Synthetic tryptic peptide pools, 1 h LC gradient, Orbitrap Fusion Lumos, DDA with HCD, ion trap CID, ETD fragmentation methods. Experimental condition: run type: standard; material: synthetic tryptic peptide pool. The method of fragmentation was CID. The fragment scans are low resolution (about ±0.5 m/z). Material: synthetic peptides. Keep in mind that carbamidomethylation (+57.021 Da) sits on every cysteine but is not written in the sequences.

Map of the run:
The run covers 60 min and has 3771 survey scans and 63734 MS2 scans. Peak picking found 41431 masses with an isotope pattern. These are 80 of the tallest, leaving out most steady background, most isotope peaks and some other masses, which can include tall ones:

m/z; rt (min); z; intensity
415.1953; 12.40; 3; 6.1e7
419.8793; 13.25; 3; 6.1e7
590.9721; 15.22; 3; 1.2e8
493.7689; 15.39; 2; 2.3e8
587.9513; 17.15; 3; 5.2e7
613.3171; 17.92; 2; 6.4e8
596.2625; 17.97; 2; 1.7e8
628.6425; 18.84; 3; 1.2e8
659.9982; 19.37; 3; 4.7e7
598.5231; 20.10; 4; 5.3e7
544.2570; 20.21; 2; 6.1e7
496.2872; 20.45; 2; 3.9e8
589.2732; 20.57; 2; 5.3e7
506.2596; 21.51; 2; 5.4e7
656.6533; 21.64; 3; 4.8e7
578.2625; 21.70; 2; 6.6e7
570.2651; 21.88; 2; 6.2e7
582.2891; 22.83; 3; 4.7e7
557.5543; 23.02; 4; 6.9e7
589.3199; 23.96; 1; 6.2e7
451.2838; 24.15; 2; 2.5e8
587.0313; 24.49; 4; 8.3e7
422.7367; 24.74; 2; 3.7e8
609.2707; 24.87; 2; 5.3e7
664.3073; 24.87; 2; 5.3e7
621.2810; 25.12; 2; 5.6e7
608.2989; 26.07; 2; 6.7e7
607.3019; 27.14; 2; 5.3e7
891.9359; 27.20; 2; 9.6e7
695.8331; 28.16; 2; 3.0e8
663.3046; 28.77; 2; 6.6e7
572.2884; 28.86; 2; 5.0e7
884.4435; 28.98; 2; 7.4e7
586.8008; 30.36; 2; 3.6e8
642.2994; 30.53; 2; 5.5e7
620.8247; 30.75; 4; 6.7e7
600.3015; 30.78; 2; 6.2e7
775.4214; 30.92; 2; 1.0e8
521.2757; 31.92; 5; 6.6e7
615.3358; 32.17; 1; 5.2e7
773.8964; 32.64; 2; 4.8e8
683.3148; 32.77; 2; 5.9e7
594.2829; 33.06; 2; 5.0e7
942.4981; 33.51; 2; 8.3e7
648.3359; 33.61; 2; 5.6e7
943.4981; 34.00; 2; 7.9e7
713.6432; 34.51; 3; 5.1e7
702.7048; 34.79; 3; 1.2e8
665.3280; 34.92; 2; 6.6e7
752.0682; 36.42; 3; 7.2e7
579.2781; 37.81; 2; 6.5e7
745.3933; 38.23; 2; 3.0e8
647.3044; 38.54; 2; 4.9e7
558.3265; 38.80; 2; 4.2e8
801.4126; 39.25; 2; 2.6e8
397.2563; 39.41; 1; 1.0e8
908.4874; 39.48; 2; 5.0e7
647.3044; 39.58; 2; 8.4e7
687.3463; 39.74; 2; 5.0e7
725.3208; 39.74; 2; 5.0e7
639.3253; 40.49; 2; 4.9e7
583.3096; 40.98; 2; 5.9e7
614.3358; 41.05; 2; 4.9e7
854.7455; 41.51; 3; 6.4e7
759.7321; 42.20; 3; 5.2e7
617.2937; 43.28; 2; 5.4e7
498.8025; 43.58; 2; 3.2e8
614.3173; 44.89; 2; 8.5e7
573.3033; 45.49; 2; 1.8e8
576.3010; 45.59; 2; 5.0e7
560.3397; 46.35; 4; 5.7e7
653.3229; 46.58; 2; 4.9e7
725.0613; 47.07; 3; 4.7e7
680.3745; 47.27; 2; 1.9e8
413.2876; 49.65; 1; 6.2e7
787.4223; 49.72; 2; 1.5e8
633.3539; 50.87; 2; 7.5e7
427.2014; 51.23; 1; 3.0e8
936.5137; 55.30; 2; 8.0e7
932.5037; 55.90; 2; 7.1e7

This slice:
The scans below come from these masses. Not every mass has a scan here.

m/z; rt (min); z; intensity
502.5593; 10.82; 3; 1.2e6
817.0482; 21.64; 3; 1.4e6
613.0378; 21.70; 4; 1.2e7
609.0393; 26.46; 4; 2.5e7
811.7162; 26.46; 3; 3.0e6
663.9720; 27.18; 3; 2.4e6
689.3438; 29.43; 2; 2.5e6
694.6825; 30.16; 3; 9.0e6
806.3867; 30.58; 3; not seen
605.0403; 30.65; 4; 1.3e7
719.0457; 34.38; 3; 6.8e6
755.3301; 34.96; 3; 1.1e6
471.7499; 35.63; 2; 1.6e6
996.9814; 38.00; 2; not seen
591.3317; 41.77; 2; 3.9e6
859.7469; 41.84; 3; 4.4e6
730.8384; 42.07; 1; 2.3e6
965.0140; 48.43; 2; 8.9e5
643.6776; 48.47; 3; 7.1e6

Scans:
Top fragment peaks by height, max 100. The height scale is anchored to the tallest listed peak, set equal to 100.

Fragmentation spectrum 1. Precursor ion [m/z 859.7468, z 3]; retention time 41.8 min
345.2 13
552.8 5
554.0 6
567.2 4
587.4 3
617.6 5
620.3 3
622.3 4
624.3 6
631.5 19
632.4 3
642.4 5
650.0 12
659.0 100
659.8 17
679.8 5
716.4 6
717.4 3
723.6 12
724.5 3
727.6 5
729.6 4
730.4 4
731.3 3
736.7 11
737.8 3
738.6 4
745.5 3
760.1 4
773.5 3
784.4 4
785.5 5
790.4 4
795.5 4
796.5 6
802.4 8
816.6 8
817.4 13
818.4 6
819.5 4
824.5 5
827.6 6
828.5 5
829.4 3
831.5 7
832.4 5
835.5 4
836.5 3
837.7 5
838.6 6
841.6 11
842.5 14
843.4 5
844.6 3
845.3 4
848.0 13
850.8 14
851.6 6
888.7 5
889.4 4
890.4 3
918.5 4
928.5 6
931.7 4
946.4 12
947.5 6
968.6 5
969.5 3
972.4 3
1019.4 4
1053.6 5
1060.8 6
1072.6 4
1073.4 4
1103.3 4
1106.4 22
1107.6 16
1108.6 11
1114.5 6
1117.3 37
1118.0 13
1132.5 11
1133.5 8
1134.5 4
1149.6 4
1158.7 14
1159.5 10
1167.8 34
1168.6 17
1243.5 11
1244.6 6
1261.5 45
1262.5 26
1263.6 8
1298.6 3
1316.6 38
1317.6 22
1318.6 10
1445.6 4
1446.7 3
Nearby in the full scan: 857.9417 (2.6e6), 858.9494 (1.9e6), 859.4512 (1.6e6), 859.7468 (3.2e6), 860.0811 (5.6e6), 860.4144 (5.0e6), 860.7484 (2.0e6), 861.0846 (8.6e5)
Proposed peptides:
#1 ELTKGLCSGWEPICETEELTPK - 99%
Explained peaks: y_3 = 345.2, y_5 = 587.4, b_6-H2O = 624.3, b_11++ = 631.5, b_6 = 642.4, y_11-H2O++ = 650.0, y_11++ = 659.0, b_12++ = 679.8, y_6 = 716.4, y_6 13C = 717.4, y_12++ = 723.6, b_13++ = 736.7, b_7-H2O = 784.4, b_7 = 802.4, y_13++ or b_14++ = 816.6, y_7 = 817.4, y_7 13C = 818.4, y_8 or b_9 = 946.4, y_16++ = 968.6, y_18++ = 1053.6, y_9 = 1106.4, y_9 13C = 1107.6, b_10-H2O = 1114.5, y_19++ = 1118.0, b_10 = 1132.5, b_10 13C = 1133.5, b_20-H2O++ = 1158.7, b_20++ or y_20++ = 1167.8, b_11-H2O = 1243.5, b_11 = 1261.5, b_11 13C = 1262.5, y_11 = 1316.6, y_11 13C = 1317.6, y_12 = 1445.6, y_12 13C = 1446.7

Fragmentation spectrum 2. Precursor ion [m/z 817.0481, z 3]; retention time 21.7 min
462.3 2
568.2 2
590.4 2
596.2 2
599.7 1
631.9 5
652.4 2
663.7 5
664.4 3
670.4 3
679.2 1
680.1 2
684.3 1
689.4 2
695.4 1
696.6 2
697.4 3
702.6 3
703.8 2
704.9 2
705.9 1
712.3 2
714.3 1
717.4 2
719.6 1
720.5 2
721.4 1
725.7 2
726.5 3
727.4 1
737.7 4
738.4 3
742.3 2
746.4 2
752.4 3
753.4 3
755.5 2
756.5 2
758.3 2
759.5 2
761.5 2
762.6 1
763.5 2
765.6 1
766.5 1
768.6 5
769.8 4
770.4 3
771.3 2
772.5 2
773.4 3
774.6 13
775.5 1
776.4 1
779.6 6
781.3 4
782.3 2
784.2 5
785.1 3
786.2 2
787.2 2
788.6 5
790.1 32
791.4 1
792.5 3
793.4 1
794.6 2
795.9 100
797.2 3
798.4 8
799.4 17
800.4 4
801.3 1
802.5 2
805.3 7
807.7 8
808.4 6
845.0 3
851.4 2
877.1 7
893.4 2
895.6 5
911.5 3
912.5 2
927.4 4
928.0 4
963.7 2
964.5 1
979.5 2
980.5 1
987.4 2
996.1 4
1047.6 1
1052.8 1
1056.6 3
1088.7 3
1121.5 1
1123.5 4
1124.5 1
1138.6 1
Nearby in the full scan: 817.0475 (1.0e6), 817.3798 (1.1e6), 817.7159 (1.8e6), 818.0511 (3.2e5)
Proposed peptides:
#1 LCANHTITPDM(+15.99)SLQNM(+15.99)KGTER - 99%
Explained peaks: y_4 = 462.3, b_5 = 596.2, b_6 = 697.4, b_14++ = 799.4, y_7 = 851.4, b_8 = 911.5, b_8 13C = 912.5, y_8 = 979.5, y_8 13C = 980.5, b_10 = 1123.5, b_10 13C = 1124.5

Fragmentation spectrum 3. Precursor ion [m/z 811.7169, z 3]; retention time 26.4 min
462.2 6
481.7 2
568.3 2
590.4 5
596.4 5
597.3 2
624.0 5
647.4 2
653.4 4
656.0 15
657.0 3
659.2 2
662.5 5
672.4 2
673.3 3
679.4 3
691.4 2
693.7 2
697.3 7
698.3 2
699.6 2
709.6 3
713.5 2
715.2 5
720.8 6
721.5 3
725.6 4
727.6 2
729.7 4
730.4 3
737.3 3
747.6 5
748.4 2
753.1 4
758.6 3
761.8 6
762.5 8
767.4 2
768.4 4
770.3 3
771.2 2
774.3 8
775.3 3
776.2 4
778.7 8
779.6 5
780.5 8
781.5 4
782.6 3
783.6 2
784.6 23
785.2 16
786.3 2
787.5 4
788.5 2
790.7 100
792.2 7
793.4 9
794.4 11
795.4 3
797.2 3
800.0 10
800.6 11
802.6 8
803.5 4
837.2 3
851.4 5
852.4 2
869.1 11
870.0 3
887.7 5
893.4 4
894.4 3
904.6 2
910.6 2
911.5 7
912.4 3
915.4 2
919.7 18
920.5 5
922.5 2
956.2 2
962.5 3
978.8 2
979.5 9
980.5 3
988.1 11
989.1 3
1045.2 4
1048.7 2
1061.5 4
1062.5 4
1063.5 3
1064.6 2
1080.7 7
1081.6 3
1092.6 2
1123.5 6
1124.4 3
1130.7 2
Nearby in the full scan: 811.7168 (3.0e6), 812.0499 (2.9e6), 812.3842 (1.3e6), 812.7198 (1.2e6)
Relative to scan 2, this peptide measures about 15.99 Da lighter. Shared peaks include scan 2's b_5, b_6, b_8, b_10, y_4, y_7 and y_8.
Proposed peptides:
#1 LCANHTITPDMSLQNM(+15.99)KGTER - 98%
Explained peaks: y_4 = 462.2, b_5 = 596.4, b_5 13C = 597.3, y_11++ = 656.0, b_6 = 697.3, b_6 13C = 698.3, y_6 = 737.3, b_7-NH3 = 793.4, y_7 = 851.4, y_7 13C = 852.4, y_15++ = 869.1, b_8 = 911.5, b_8 13C = 912.4, y_16++ = 919.7, y_8 = 979.5, y_17++ = 988.1, y_9 = 1092.6, b_10 = 1123.5, b_10 13C = 1124.4

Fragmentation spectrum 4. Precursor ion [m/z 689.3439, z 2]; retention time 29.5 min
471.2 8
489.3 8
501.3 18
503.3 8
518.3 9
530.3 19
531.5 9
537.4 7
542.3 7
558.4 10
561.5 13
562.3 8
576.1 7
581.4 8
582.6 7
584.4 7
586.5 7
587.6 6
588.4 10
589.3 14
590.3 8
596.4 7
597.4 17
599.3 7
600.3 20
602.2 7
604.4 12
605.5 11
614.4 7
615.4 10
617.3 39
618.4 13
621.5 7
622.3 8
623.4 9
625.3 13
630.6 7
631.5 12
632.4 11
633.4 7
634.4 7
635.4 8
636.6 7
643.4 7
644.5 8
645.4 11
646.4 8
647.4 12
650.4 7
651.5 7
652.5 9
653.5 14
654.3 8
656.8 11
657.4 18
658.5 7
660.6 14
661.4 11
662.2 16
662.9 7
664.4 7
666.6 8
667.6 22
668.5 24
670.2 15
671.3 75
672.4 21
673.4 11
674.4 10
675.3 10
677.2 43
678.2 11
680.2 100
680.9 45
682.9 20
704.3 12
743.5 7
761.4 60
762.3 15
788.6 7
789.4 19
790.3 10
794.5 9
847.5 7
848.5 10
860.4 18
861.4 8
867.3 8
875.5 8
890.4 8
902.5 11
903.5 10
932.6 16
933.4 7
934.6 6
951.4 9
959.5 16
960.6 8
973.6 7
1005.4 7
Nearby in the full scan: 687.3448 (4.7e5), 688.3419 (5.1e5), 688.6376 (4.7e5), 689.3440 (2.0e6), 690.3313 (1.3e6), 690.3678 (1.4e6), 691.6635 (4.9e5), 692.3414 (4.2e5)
Proposed peptides:
#1 QEFLVGSSPGGSGR - 99%
Explained peaks: b_4-NH3 = 501.3, b_4 = 518.3, y_6 = 530.3, b_5-NH3 or y_7-NH3 = 600.3, y_7 or b_5 = 617.3, b_6 = 674.4, precursor-H2O++ = 680.2, y_8 = 704.3, y_9 = 761.4, y_9 13C = 762.3, b_8 = 848.5, y_10 = 860.4, y_10 13C = 861.4, y_11 = 973.6

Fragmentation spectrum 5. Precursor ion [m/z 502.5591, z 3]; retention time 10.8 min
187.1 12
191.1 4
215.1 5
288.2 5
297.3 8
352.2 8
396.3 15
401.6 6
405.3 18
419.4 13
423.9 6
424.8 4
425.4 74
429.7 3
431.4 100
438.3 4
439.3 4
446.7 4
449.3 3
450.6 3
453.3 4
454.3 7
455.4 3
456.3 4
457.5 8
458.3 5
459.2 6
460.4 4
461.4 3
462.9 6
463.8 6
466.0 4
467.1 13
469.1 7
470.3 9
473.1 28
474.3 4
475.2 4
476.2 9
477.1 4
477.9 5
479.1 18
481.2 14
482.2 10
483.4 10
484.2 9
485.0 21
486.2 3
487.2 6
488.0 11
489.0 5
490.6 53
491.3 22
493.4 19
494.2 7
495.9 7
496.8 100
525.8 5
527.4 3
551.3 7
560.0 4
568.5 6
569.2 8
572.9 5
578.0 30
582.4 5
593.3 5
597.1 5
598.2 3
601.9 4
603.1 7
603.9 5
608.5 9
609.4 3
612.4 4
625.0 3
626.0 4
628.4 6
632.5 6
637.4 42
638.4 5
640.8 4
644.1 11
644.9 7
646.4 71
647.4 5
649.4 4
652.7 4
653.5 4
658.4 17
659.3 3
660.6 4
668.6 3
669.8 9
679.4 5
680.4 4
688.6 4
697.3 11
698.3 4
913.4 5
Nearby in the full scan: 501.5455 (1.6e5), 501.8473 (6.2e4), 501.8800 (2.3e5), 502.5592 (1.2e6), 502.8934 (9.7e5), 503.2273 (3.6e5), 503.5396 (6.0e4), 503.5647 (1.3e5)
Proposed peptides:
#1 TLHTEDTDHQHTA - 99%
Explained peaks: a_2 = 187.1, y_2 = 191.1, b_2 = 215.1, y_5++ = 297.3, b_3 = 352.2, y_7-H2O++ = 396.3, y_7++ = 405.3, y_11+++ = 431.4, b_4 = 453.3, y_4 = 456.3, b_8++ = 457.5, b_12+++ = 473.1, precursor-H2O+++ = 496.8, y_10++ = 578.0, b_5 = 582.4, y_5 = 593.3, y_11-H2O++ = 637.4, y_11++ = 646.4, b_11++ = 658.4, b_6 = 697.3, b_6 13C = 698.3, b_8 = 913.4

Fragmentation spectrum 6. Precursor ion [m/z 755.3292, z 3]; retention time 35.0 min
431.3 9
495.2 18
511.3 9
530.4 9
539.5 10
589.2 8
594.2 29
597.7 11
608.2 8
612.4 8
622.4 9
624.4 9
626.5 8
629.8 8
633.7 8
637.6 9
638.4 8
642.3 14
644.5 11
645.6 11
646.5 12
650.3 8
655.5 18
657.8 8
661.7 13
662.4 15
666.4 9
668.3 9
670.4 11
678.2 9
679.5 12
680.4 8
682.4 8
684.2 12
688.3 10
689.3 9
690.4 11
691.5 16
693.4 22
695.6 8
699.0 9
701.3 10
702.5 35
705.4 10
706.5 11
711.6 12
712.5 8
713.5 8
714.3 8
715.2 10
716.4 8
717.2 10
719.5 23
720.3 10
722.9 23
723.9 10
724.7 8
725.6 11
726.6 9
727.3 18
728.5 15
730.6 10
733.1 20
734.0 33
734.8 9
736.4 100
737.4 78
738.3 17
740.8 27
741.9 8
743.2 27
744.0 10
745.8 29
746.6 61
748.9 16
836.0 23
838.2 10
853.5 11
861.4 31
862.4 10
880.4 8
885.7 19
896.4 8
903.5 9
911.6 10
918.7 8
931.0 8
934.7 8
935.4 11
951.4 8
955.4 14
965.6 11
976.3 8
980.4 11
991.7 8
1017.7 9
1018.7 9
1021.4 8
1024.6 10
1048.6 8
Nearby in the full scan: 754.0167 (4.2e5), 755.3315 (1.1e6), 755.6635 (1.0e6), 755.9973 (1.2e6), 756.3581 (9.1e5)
Proposed peptides:
#1 EHEFVELACQCPAVVCCR - 99%
Explained peaks: y_3 = 495.2, y_4 = 594.2, b_10++ = 622.4, b_5 = 642.3, y_10++ = 655.5, b_11++ = 702.5, b_14++ = 836.0, y_7 = 861.4, y_7 13C = 862.4, b_8 = 955.4, b_16++ = 965.6, y_8 = 1021.4

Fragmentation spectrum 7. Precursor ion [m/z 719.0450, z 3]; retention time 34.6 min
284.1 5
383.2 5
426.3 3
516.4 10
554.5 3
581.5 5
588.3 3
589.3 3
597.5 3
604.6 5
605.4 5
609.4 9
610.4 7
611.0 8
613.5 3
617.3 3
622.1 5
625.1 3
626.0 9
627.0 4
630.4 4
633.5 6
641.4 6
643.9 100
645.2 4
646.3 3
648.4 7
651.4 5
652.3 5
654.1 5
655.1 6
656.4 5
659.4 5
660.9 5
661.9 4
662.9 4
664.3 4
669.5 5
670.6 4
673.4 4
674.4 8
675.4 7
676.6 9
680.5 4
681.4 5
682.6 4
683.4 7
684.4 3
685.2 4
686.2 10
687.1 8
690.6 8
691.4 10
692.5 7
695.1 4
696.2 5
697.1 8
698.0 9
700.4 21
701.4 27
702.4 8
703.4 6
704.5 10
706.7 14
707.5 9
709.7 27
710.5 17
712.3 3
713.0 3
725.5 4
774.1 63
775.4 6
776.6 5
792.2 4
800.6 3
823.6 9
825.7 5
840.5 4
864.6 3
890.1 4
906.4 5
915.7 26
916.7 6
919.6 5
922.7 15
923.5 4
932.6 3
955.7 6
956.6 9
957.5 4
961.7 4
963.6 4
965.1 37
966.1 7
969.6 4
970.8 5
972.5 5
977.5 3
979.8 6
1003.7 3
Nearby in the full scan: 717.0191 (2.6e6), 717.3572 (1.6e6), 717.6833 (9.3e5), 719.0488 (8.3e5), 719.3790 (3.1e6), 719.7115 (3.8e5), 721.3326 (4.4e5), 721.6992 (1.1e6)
Proposed peptides:
#1 PEPWVPPSSAPREPSSPLPK - 99%
Explained peaks: b_5 = 609.4, y_18+++ = 643.9, y_15++ = 774.1, y_16++ = 823.6, y_18++ = 965.1, b_9 = 977.5

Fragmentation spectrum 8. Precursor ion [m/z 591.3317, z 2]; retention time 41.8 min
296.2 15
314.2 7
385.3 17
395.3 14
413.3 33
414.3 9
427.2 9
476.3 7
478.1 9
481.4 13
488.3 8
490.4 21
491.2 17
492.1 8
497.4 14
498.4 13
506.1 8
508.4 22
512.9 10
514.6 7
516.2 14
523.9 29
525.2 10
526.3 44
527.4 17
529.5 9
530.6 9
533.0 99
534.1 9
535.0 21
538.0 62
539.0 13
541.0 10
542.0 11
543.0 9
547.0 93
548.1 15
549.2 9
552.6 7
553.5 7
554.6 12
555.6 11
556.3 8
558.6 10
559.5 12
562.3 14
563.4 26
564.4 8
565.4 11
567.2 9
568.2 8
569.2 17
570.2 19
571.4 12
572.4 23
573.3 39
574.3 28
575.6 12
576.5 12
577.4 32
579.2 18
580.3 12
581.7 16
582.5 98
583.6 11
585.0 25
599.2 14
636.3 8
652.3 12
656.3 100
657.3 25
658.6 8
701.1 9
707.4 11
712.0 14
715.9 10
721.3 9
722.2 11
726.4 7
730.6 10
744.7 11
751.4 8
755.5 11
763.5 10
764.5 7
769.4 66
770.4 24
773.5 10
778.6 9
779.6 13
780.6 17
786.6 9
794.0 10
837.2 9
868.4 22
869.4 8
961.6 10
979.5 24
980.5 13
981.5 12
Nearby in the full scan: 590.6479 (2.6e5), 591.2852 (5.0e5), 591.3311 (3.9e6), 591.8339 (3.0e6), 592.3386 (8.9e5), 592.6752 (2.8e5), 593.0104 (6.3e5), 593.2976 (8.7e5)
Proposed peptides:
#1 ISLVLGGDHSLA - 99%
Explained peaks: b_3-H2O = 296.2, b_3 = 314.2, a_4 or y_8++ = 385.3, b_4-H2O = 395.3, b_4 = 413.3, b_4 13C = 414.3, y_4 = 427.2, b_5-H2O = 508.4, b_5 = 526.3, b_5 13C = 527.4, b_11++ = 547.0, b_6-H2O = 565.4, precursor-H2O++ = 582.5, y_6 = 599.2, y_7 = 656.3, y_7 13C = 657.3, y_8-H2O = 751.4, y_8 = 769.4, y_8 13C = 770.4, y_9 = 868.4, y_9 13C = 869.4, b_10 = 979.5, b_10 13C = 980.5, y_10 = 981.5

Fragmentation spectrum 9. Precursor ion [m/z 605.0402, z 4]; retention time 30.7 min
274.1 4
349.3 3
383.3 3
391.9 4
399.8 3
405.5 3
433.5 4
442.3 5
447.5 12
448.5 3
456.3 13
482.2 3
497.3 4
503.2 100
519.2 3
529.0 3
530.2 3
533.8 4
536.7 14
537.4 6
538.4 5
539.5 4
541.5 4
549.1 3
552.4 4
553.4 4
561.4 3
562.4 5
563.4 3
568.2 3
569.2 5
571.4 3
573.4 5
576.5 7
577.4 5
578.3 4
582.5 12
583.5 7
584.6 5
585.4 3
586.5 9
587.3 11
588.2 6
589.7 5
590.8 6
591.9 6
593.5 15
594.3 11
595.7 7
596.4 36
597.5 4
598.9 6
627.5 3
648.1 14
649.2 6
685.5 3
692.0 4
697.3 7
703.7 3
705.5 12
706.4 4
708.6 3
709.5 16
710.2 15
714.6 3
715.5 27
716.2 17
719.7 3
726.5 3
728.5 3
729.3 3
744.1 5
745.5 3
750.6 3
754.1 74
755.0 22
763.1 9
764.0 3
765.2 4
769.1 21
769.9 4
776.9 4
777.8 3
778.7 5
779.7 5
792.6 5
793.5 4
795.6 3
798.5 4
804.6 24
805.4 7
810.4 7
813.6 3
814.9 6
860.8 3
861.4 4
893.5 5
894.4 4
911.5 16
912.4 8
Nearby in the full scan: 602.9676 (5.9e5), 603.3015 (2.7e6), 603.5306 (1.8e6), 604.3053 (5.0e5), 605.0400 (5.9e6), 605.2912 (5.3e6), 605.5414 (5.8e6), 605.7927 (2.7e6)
Relative to scan 3, the neutral mass is about 16.00 Da lighter. The peaks in common include scan 3's b_5 and b_6. Moved by the same mass, divided by the ion's charge: scan 3's y_11++ to 648.1.
Proposed peptides:
#1 LCANHTITPDMSLQNMKGTER - 99%
Explained peaks: b_2 = 274.1, b_8++ = 456.3, y_13+++ = 503.2, y_14+++ = 536.7, y_10++ = 582.5, b_5 = 596.4, b_5 13C = 597.5, y_11++ = 648.1, b_6 = 697.3, y_12++ or b_19+++ = 705.5, y_19+++ = 715.5, y_13++ = 754.1, y_20+++ = 769.1, y_14++ = 804.6, b_7 = 810.4, b_8 or y_16++ = 911.5

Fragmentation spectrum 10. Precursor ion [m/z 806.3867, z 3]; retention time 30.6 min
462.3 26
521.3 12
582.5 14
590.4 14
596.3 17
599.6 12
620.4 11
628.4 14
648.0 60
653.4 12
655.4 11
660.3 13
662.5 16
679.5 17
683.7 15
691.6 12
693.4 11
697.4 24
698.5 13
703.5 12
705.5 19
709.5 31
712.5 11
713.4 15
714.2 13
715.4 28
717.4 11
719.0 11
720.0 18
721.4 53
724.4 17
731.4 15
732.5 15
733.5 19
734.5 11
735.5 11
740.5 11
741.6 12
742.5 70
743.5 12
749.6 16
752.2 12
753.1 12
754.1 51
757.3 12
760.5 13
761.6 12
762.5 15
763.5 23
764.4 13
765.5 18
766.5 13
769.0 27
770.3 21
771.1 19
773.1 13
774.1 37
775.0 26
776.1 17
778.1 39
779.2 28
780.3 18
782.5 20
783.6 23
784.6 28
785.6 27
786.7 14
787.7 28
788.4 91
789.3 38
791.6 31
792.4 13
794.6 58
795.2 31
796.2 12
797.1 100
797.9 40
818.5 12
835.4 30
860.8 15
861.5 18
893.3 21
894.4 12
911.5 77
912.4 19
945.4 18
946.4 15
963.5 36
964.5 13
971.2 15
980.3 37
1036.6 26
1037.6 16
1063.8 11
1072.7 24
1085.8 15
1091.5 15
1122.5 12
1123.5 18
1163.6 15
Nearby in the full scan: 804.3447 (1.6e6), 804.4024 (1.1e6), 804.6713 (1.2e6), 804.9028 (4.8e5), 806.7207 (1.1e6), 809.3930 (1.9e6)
Same neutral mass as scan 9, in a different charge state and at about the same time. Recurring here: scan 9's b_5, b_6, y_10++, y_11++ and y_13++.
Proposed peptides:
#1 LCANHTITPDMSLQNMKGTER - 99%
Explained peaks: y_4 = 462.3, y_10++ = 582.5, y_5 = 590.4, b_5 = 596.3, y_11++ = 648.0, b_6 = 697.4, b_6 13C = 698.5, y_12++ or b_19+++ = 705.5, y_6 = 721.4, y_13++ = 754.1, y_7 = 835.4, b_8 or y_16++ = 911.5, y_8 = 963.5, y_8 13C = 964.5, y_17++ = 980.3, y_19++ = 1072.7, b_10 = 1123.5, y_10 = 1163.6

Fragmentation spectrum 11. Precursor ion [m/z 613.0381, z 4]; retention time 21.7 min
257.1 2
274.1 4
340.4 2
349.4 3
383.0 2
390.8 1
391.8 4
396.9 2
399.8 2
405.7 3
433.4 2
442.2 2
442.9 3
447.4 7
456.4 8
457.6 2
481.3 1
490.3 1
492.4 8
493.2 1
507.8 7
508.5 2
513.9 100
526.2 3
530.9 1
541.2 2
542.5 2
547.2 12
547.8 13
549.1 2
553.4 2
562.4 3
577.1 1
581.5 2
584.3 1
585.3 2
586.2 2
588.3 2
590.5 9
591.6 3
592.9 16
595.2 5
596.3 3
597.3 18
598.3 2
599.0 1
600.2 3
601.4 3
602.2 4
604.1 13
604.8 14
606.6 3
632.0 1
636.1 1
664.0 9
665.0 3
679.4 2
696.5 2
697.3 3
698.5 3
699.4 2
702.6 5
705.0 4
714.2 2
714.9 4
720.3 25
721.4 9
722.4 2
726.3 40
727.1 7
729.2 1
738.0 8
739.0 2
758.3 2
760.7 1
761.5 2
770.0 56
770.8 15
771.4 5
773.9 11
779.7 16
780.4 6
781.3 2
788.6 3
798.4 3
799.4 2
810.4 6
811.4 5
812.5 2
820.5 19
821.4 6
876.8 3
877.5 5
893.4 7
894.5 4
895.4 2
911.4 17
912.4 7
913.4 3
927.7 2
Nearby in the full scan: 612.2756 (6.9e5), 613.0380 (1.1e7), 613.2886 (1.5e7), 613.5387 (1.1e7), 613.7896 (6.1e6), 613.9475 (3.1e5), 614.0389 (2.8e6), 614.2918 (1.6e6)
Compared with scan 3, this peptide measures about 15.99 Da heavier. Shared peaks include that scan's b_6 and b_8. Moved by the same mass, divided by the ion's charge: scan 3's y_11++ to 664.0.
Proposed peptides:
#1 LCANHTITPDM(+15.99)SLQNM(+15.99)KGTER - 99%
Explained peaks: b_2 = 274.1, b_8++ = 456.4, y_13+++ = 513.9, y_10++ or y_5 = 590.5, y_11++ = 664.0, b_6 = 697.3, y_6-NH3 or y_19-H2O+++ = 720.3, y_19+++ = 726.3, y_13++ = 770.0, y_20+++ = 779.7, b_7 = 810.4, y_14++ = 820.5, b_8 = 911.4, b_8 13C = 912.4

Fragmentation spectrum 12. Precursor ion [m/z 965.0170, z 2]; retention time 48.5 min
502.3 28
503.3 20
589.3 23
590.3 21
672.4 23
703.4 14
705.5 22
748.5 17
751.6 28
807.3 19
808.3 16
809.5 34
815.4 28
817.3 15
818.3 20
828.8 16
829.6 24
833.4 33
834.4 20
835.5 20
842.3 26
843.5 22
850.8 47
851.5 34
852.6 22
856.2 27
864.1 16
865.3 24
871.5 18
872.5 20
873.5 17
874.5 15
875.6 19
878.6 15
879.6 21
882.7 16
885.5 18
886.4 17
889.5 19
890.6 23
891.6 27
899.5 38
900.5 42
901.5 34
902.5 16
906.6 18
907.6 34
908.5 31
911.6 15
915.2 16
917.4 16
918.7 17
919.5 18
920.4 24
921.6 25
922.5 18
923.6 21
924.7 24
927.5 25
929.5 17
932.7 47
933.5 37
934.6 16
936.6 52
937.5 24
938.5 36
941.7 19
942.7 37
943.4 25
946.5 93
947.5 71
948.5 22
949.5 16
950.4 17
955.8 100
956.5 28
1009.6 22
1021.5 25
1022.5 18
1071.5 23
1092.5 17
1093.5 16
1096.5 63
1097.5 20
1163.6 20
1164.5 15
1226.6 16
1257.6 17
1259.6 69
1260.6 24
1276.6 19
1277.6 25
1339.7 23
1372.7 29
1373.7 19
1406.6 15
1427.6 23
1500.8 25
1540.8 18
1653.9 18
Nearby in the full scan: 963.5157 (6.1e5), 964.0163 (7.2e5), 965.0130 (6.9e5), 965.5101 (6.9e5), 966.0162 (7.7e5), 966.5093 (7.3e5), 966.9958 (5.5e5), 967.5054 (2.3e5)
Proposed peptides:
#1 MPSLGALYSAEHGLLLEK - 99%
Explained peaks: y_4 = 502.3, y_6 = 672.4, y_7 = 809.5, b_8-H2O = 815.4, b_8 = 833.4, b_8 13C = 834.4, y_17++ = 899.5, b_9 = 920.4, y_8 = 938.5, precursor-H2O++ = 955.8, y_9 = 1009.6, y_10 = 1096.5, y_10 13C = 1097.5, b_12 = 1257.6, y_11 = 1259.6, y_11 13C = 1260.6, y_12 = 1372.7, y_12 13C = 1373.7, b_14 = 1427.6, y_14 = 1500.8, b_15 = 1540.8, b_16 = 1653.9

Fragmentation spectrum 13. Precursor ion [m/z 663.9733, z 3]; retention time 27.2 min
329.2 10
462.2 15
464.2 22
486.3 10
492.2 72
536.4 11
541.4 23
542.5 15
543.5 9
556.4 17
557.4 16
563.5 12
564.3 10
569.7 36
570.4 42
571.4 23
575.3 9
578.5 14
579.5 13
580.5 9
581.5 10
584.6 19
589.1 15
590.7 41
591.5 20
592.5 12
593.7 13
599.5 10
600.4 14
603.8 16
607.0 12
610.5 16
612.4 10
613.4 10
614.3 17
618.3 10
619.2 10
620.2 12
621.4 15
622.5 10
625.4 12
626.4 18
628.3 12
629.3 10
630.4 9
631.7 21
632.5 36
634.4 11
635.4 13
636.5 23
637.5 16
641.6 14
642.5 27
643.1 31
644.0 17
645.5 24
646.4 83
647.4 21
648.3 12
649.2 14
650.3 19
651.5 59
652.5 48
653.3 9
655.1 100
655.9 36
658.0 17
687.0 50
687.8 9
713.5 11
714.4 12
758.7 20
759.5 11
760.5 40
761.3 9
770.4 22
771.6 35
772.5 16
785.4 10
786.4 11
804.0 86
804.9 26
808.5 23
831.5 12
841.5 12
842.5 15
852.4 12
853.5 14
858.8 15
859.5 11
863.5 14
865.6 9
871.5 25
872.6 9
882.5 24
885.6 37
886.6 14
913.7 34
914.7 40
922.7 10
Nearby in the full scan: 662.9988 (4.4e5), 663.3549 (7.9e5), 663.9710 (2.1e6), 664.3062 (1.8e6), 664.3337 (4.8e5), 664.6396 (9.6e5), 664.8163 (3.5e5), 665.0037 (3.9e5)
Proposed peptides:
#1 YGYSM(+15.99)AYGPAQHAISTEK - 99%
Explained peaks: y_4 = 464.2, y_10++ = 541.4, y_11++ = 569.7, y_16+++ = 590.7, b_5 = 618.3, y_12++ = 651.5, y_13++ = 687.0, y_14++ = 760.5, y_7 = 785.4, y_15++ = 804.0, b_7 = 852.4, y_16++ = 885.6

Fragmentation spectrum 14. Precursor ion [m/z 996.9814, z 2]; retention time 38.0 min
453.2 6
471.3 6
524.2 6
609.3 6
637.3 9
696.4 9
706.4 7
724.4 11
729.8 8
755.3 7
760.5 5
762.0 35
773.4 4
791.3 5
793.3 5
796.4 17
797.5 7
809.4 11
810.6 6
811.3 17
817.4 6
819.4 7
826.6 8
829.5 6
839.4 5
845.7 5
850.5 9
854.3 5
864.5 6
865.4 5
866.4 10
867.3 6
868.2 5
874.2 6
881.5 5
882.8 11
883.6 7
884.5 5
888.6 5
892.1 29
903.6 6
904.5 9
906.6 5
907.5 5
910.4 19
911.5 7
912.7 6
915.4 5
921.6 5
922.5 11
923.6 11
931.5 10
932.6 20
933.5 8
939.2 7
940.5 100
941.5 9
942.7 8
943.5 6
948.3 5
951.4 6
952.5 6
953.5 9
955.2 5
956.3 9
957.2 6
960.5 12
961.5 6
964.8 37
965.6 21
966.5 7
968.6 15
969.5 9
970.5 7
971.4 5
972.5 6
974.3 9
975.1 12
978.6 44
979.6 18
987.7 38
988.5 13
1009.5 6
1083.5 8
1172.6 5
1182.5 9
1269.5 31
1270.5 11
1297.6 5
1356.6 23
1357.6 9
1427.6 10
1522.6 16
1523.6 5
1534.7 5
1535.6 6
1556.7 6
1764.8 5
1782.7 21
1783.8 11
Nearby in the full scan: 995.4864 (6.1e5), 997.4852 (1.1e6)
Proposed peptides:
#1 LPPEEASPYVVDHGESGPL - 99%
Explained peaks: a_6 = 609.3, b_6 = 637.3, y_7 = 696.4, b_7-H2O = 706.4, b_7 = 724.4, y_8 = 811.3, b_17++ or y_17-H2O++ = 882.8, y_17++ = 892.1, y_9 = 910.4, y_9 13C = 911.5, b_18++ or y_18-H2O++ = 931.5, y_18++ = 940.5, precursor-H2O++ = 987.7, y_10 = 1009.5, b_10 = 1083.5, y_11 = 1172.6, b_11 = 1182.5, y_12 = 1269.5, y_12 13C = 1270.5, b_12 = 1297.6, y_13 = 1356.6, y_13 13C = 1357.6, y_14 = 1427.6, y_15 = 1556.7, y_17 = 1782.7, y_17 13C = 1783.8

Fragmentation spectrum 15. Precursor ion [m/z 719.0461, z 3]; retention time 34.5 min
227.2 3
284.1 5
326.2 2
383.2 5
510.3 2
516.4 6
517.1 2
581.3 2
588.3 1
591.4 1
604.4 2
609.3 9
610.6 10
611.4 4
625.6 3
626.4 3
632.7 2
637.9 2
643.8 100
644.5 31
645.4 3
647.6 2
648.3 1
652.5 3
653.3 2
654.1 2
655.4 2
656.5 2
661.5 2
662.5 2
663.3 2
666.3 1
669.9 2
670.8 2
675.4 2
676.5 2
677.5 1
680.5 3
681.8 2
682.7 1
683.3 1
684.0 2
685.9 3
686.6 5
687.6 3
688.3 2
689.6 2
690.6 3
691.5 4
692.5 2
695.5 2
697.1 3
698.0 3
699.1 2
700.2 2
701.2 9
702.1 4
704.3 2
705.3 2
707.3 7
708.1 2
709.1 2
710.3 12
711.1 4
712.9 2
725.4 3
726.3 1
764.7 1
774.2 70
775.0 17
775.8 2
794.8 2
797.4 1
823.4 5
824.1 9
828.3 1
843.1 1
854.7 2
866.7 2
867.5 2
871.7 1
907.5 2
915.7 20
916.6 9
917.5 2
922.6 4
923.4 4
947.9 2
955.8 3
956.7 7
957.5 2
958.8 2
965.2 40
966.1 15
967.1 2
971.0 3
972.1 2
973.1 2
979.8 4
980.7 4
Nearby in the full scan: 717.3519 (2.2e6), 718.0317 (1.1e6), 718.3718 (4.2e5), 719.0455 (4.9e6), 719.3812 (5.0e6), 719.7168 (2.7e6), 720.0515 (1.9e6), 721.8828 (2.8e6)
Same precursor as scan 7 and at about the same time. Shared peaks include that scan's b_5, y_15++, y_18++ and y_18+++.
Proposed peptides:
#1 PEPWVPPSSAPREPSSPLPK - 90%
Explained peaks: b_5 = 609.3, y_18+++ = 643.8, y_15++ = 774.2, y_18++ = 965.2

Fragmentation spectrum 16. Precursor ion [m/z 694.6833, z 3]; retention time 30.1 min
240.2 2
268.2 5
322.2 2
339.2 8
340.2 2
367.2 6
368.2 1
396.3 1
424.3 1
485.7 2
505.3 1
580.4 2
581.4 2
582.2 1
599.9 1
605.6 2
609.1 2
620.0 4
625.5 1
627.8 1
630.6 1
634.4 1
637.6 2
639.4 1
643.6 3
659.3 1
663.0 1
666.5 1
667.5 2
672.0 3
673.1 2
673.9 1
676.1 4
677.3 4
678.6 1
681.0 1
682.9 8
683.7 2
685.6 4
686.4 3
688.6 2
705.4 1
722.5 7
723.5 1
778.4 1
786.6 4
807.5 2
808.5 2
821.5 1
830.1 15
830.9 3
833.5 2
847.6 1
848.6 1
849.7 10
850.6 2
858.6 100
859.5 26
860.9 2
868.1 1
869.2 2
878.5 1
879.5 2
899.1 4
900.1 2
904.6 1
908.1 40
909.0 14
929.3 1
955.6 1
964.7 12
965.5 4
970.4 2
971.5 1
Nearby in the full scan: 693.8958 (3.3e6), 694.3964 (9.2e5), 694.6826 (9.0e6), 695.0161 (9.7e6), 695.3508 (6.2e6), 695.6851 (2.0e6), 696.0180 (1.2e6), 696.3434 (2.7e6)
Proposed peptides:
#1 GPLVGSQTCLVHQAEGTAEK - 99%
Explained peaks: b_3 = 268.2, a_4 = 339.2, b_4 = 367.2, b_4 13C = 368.2, y_9++ = 485.7, y_12++ = 672.0, y_14++ = 786.6, y_15++ = 830.1, y_8 = 833.5, y_16-H2O++ or y_16-NH3++ = 849.7, y_16++ = 858.6, y_17-H2O++ = 899.1, y_17++ = 908.1, y_18++ = 964.7

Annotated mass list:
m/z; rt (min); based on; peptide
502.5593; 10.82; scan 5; TLHTEDTDHQHTA
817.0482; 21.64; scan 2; LCANHTITPDM(+15.99)SLQNM(+15.99)KGTER
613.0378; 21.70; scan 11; LCANHTITPDM(+15.99)SLQNM(+15.99)KGTER
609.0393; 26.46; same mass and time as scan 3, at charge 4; LCANHTITPDMSLQNM(+15.99)KGTER
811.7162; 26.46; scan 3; LCANHTITPDMSLQNM(+15.99)KGTER
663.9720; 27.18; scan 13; YGYSM(+15.99)AYGPAQHAISTEK
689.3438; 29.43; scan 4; QEFLVGSSPGGSGR
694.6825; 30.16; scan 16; GPLVGSQTCLVHQAEGTAEK
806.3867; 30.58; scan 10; LCANHTITPDMSLQNMKGTER
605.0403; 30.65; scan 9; LCANHTITPDMSLQNMKGTER
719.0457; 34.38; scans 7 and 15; PEPWVPPSSAPREPSSPLPK
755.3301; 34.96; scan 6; EHEFVELACQCPAVVCCR
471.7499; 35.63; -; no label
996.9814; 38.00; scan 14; LPPEEASPYVVDHGESGPL
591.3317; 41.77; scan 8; ISLVLGGDHSLA
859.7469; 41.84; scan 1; ELTKGLCSGWEPICETEELTPK
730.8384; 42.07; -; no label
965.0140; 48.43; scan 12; MPSLGALYSAEHGLLLEK
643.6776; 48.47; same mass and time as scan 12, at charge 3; MPSLGALYSAEHGLLLEK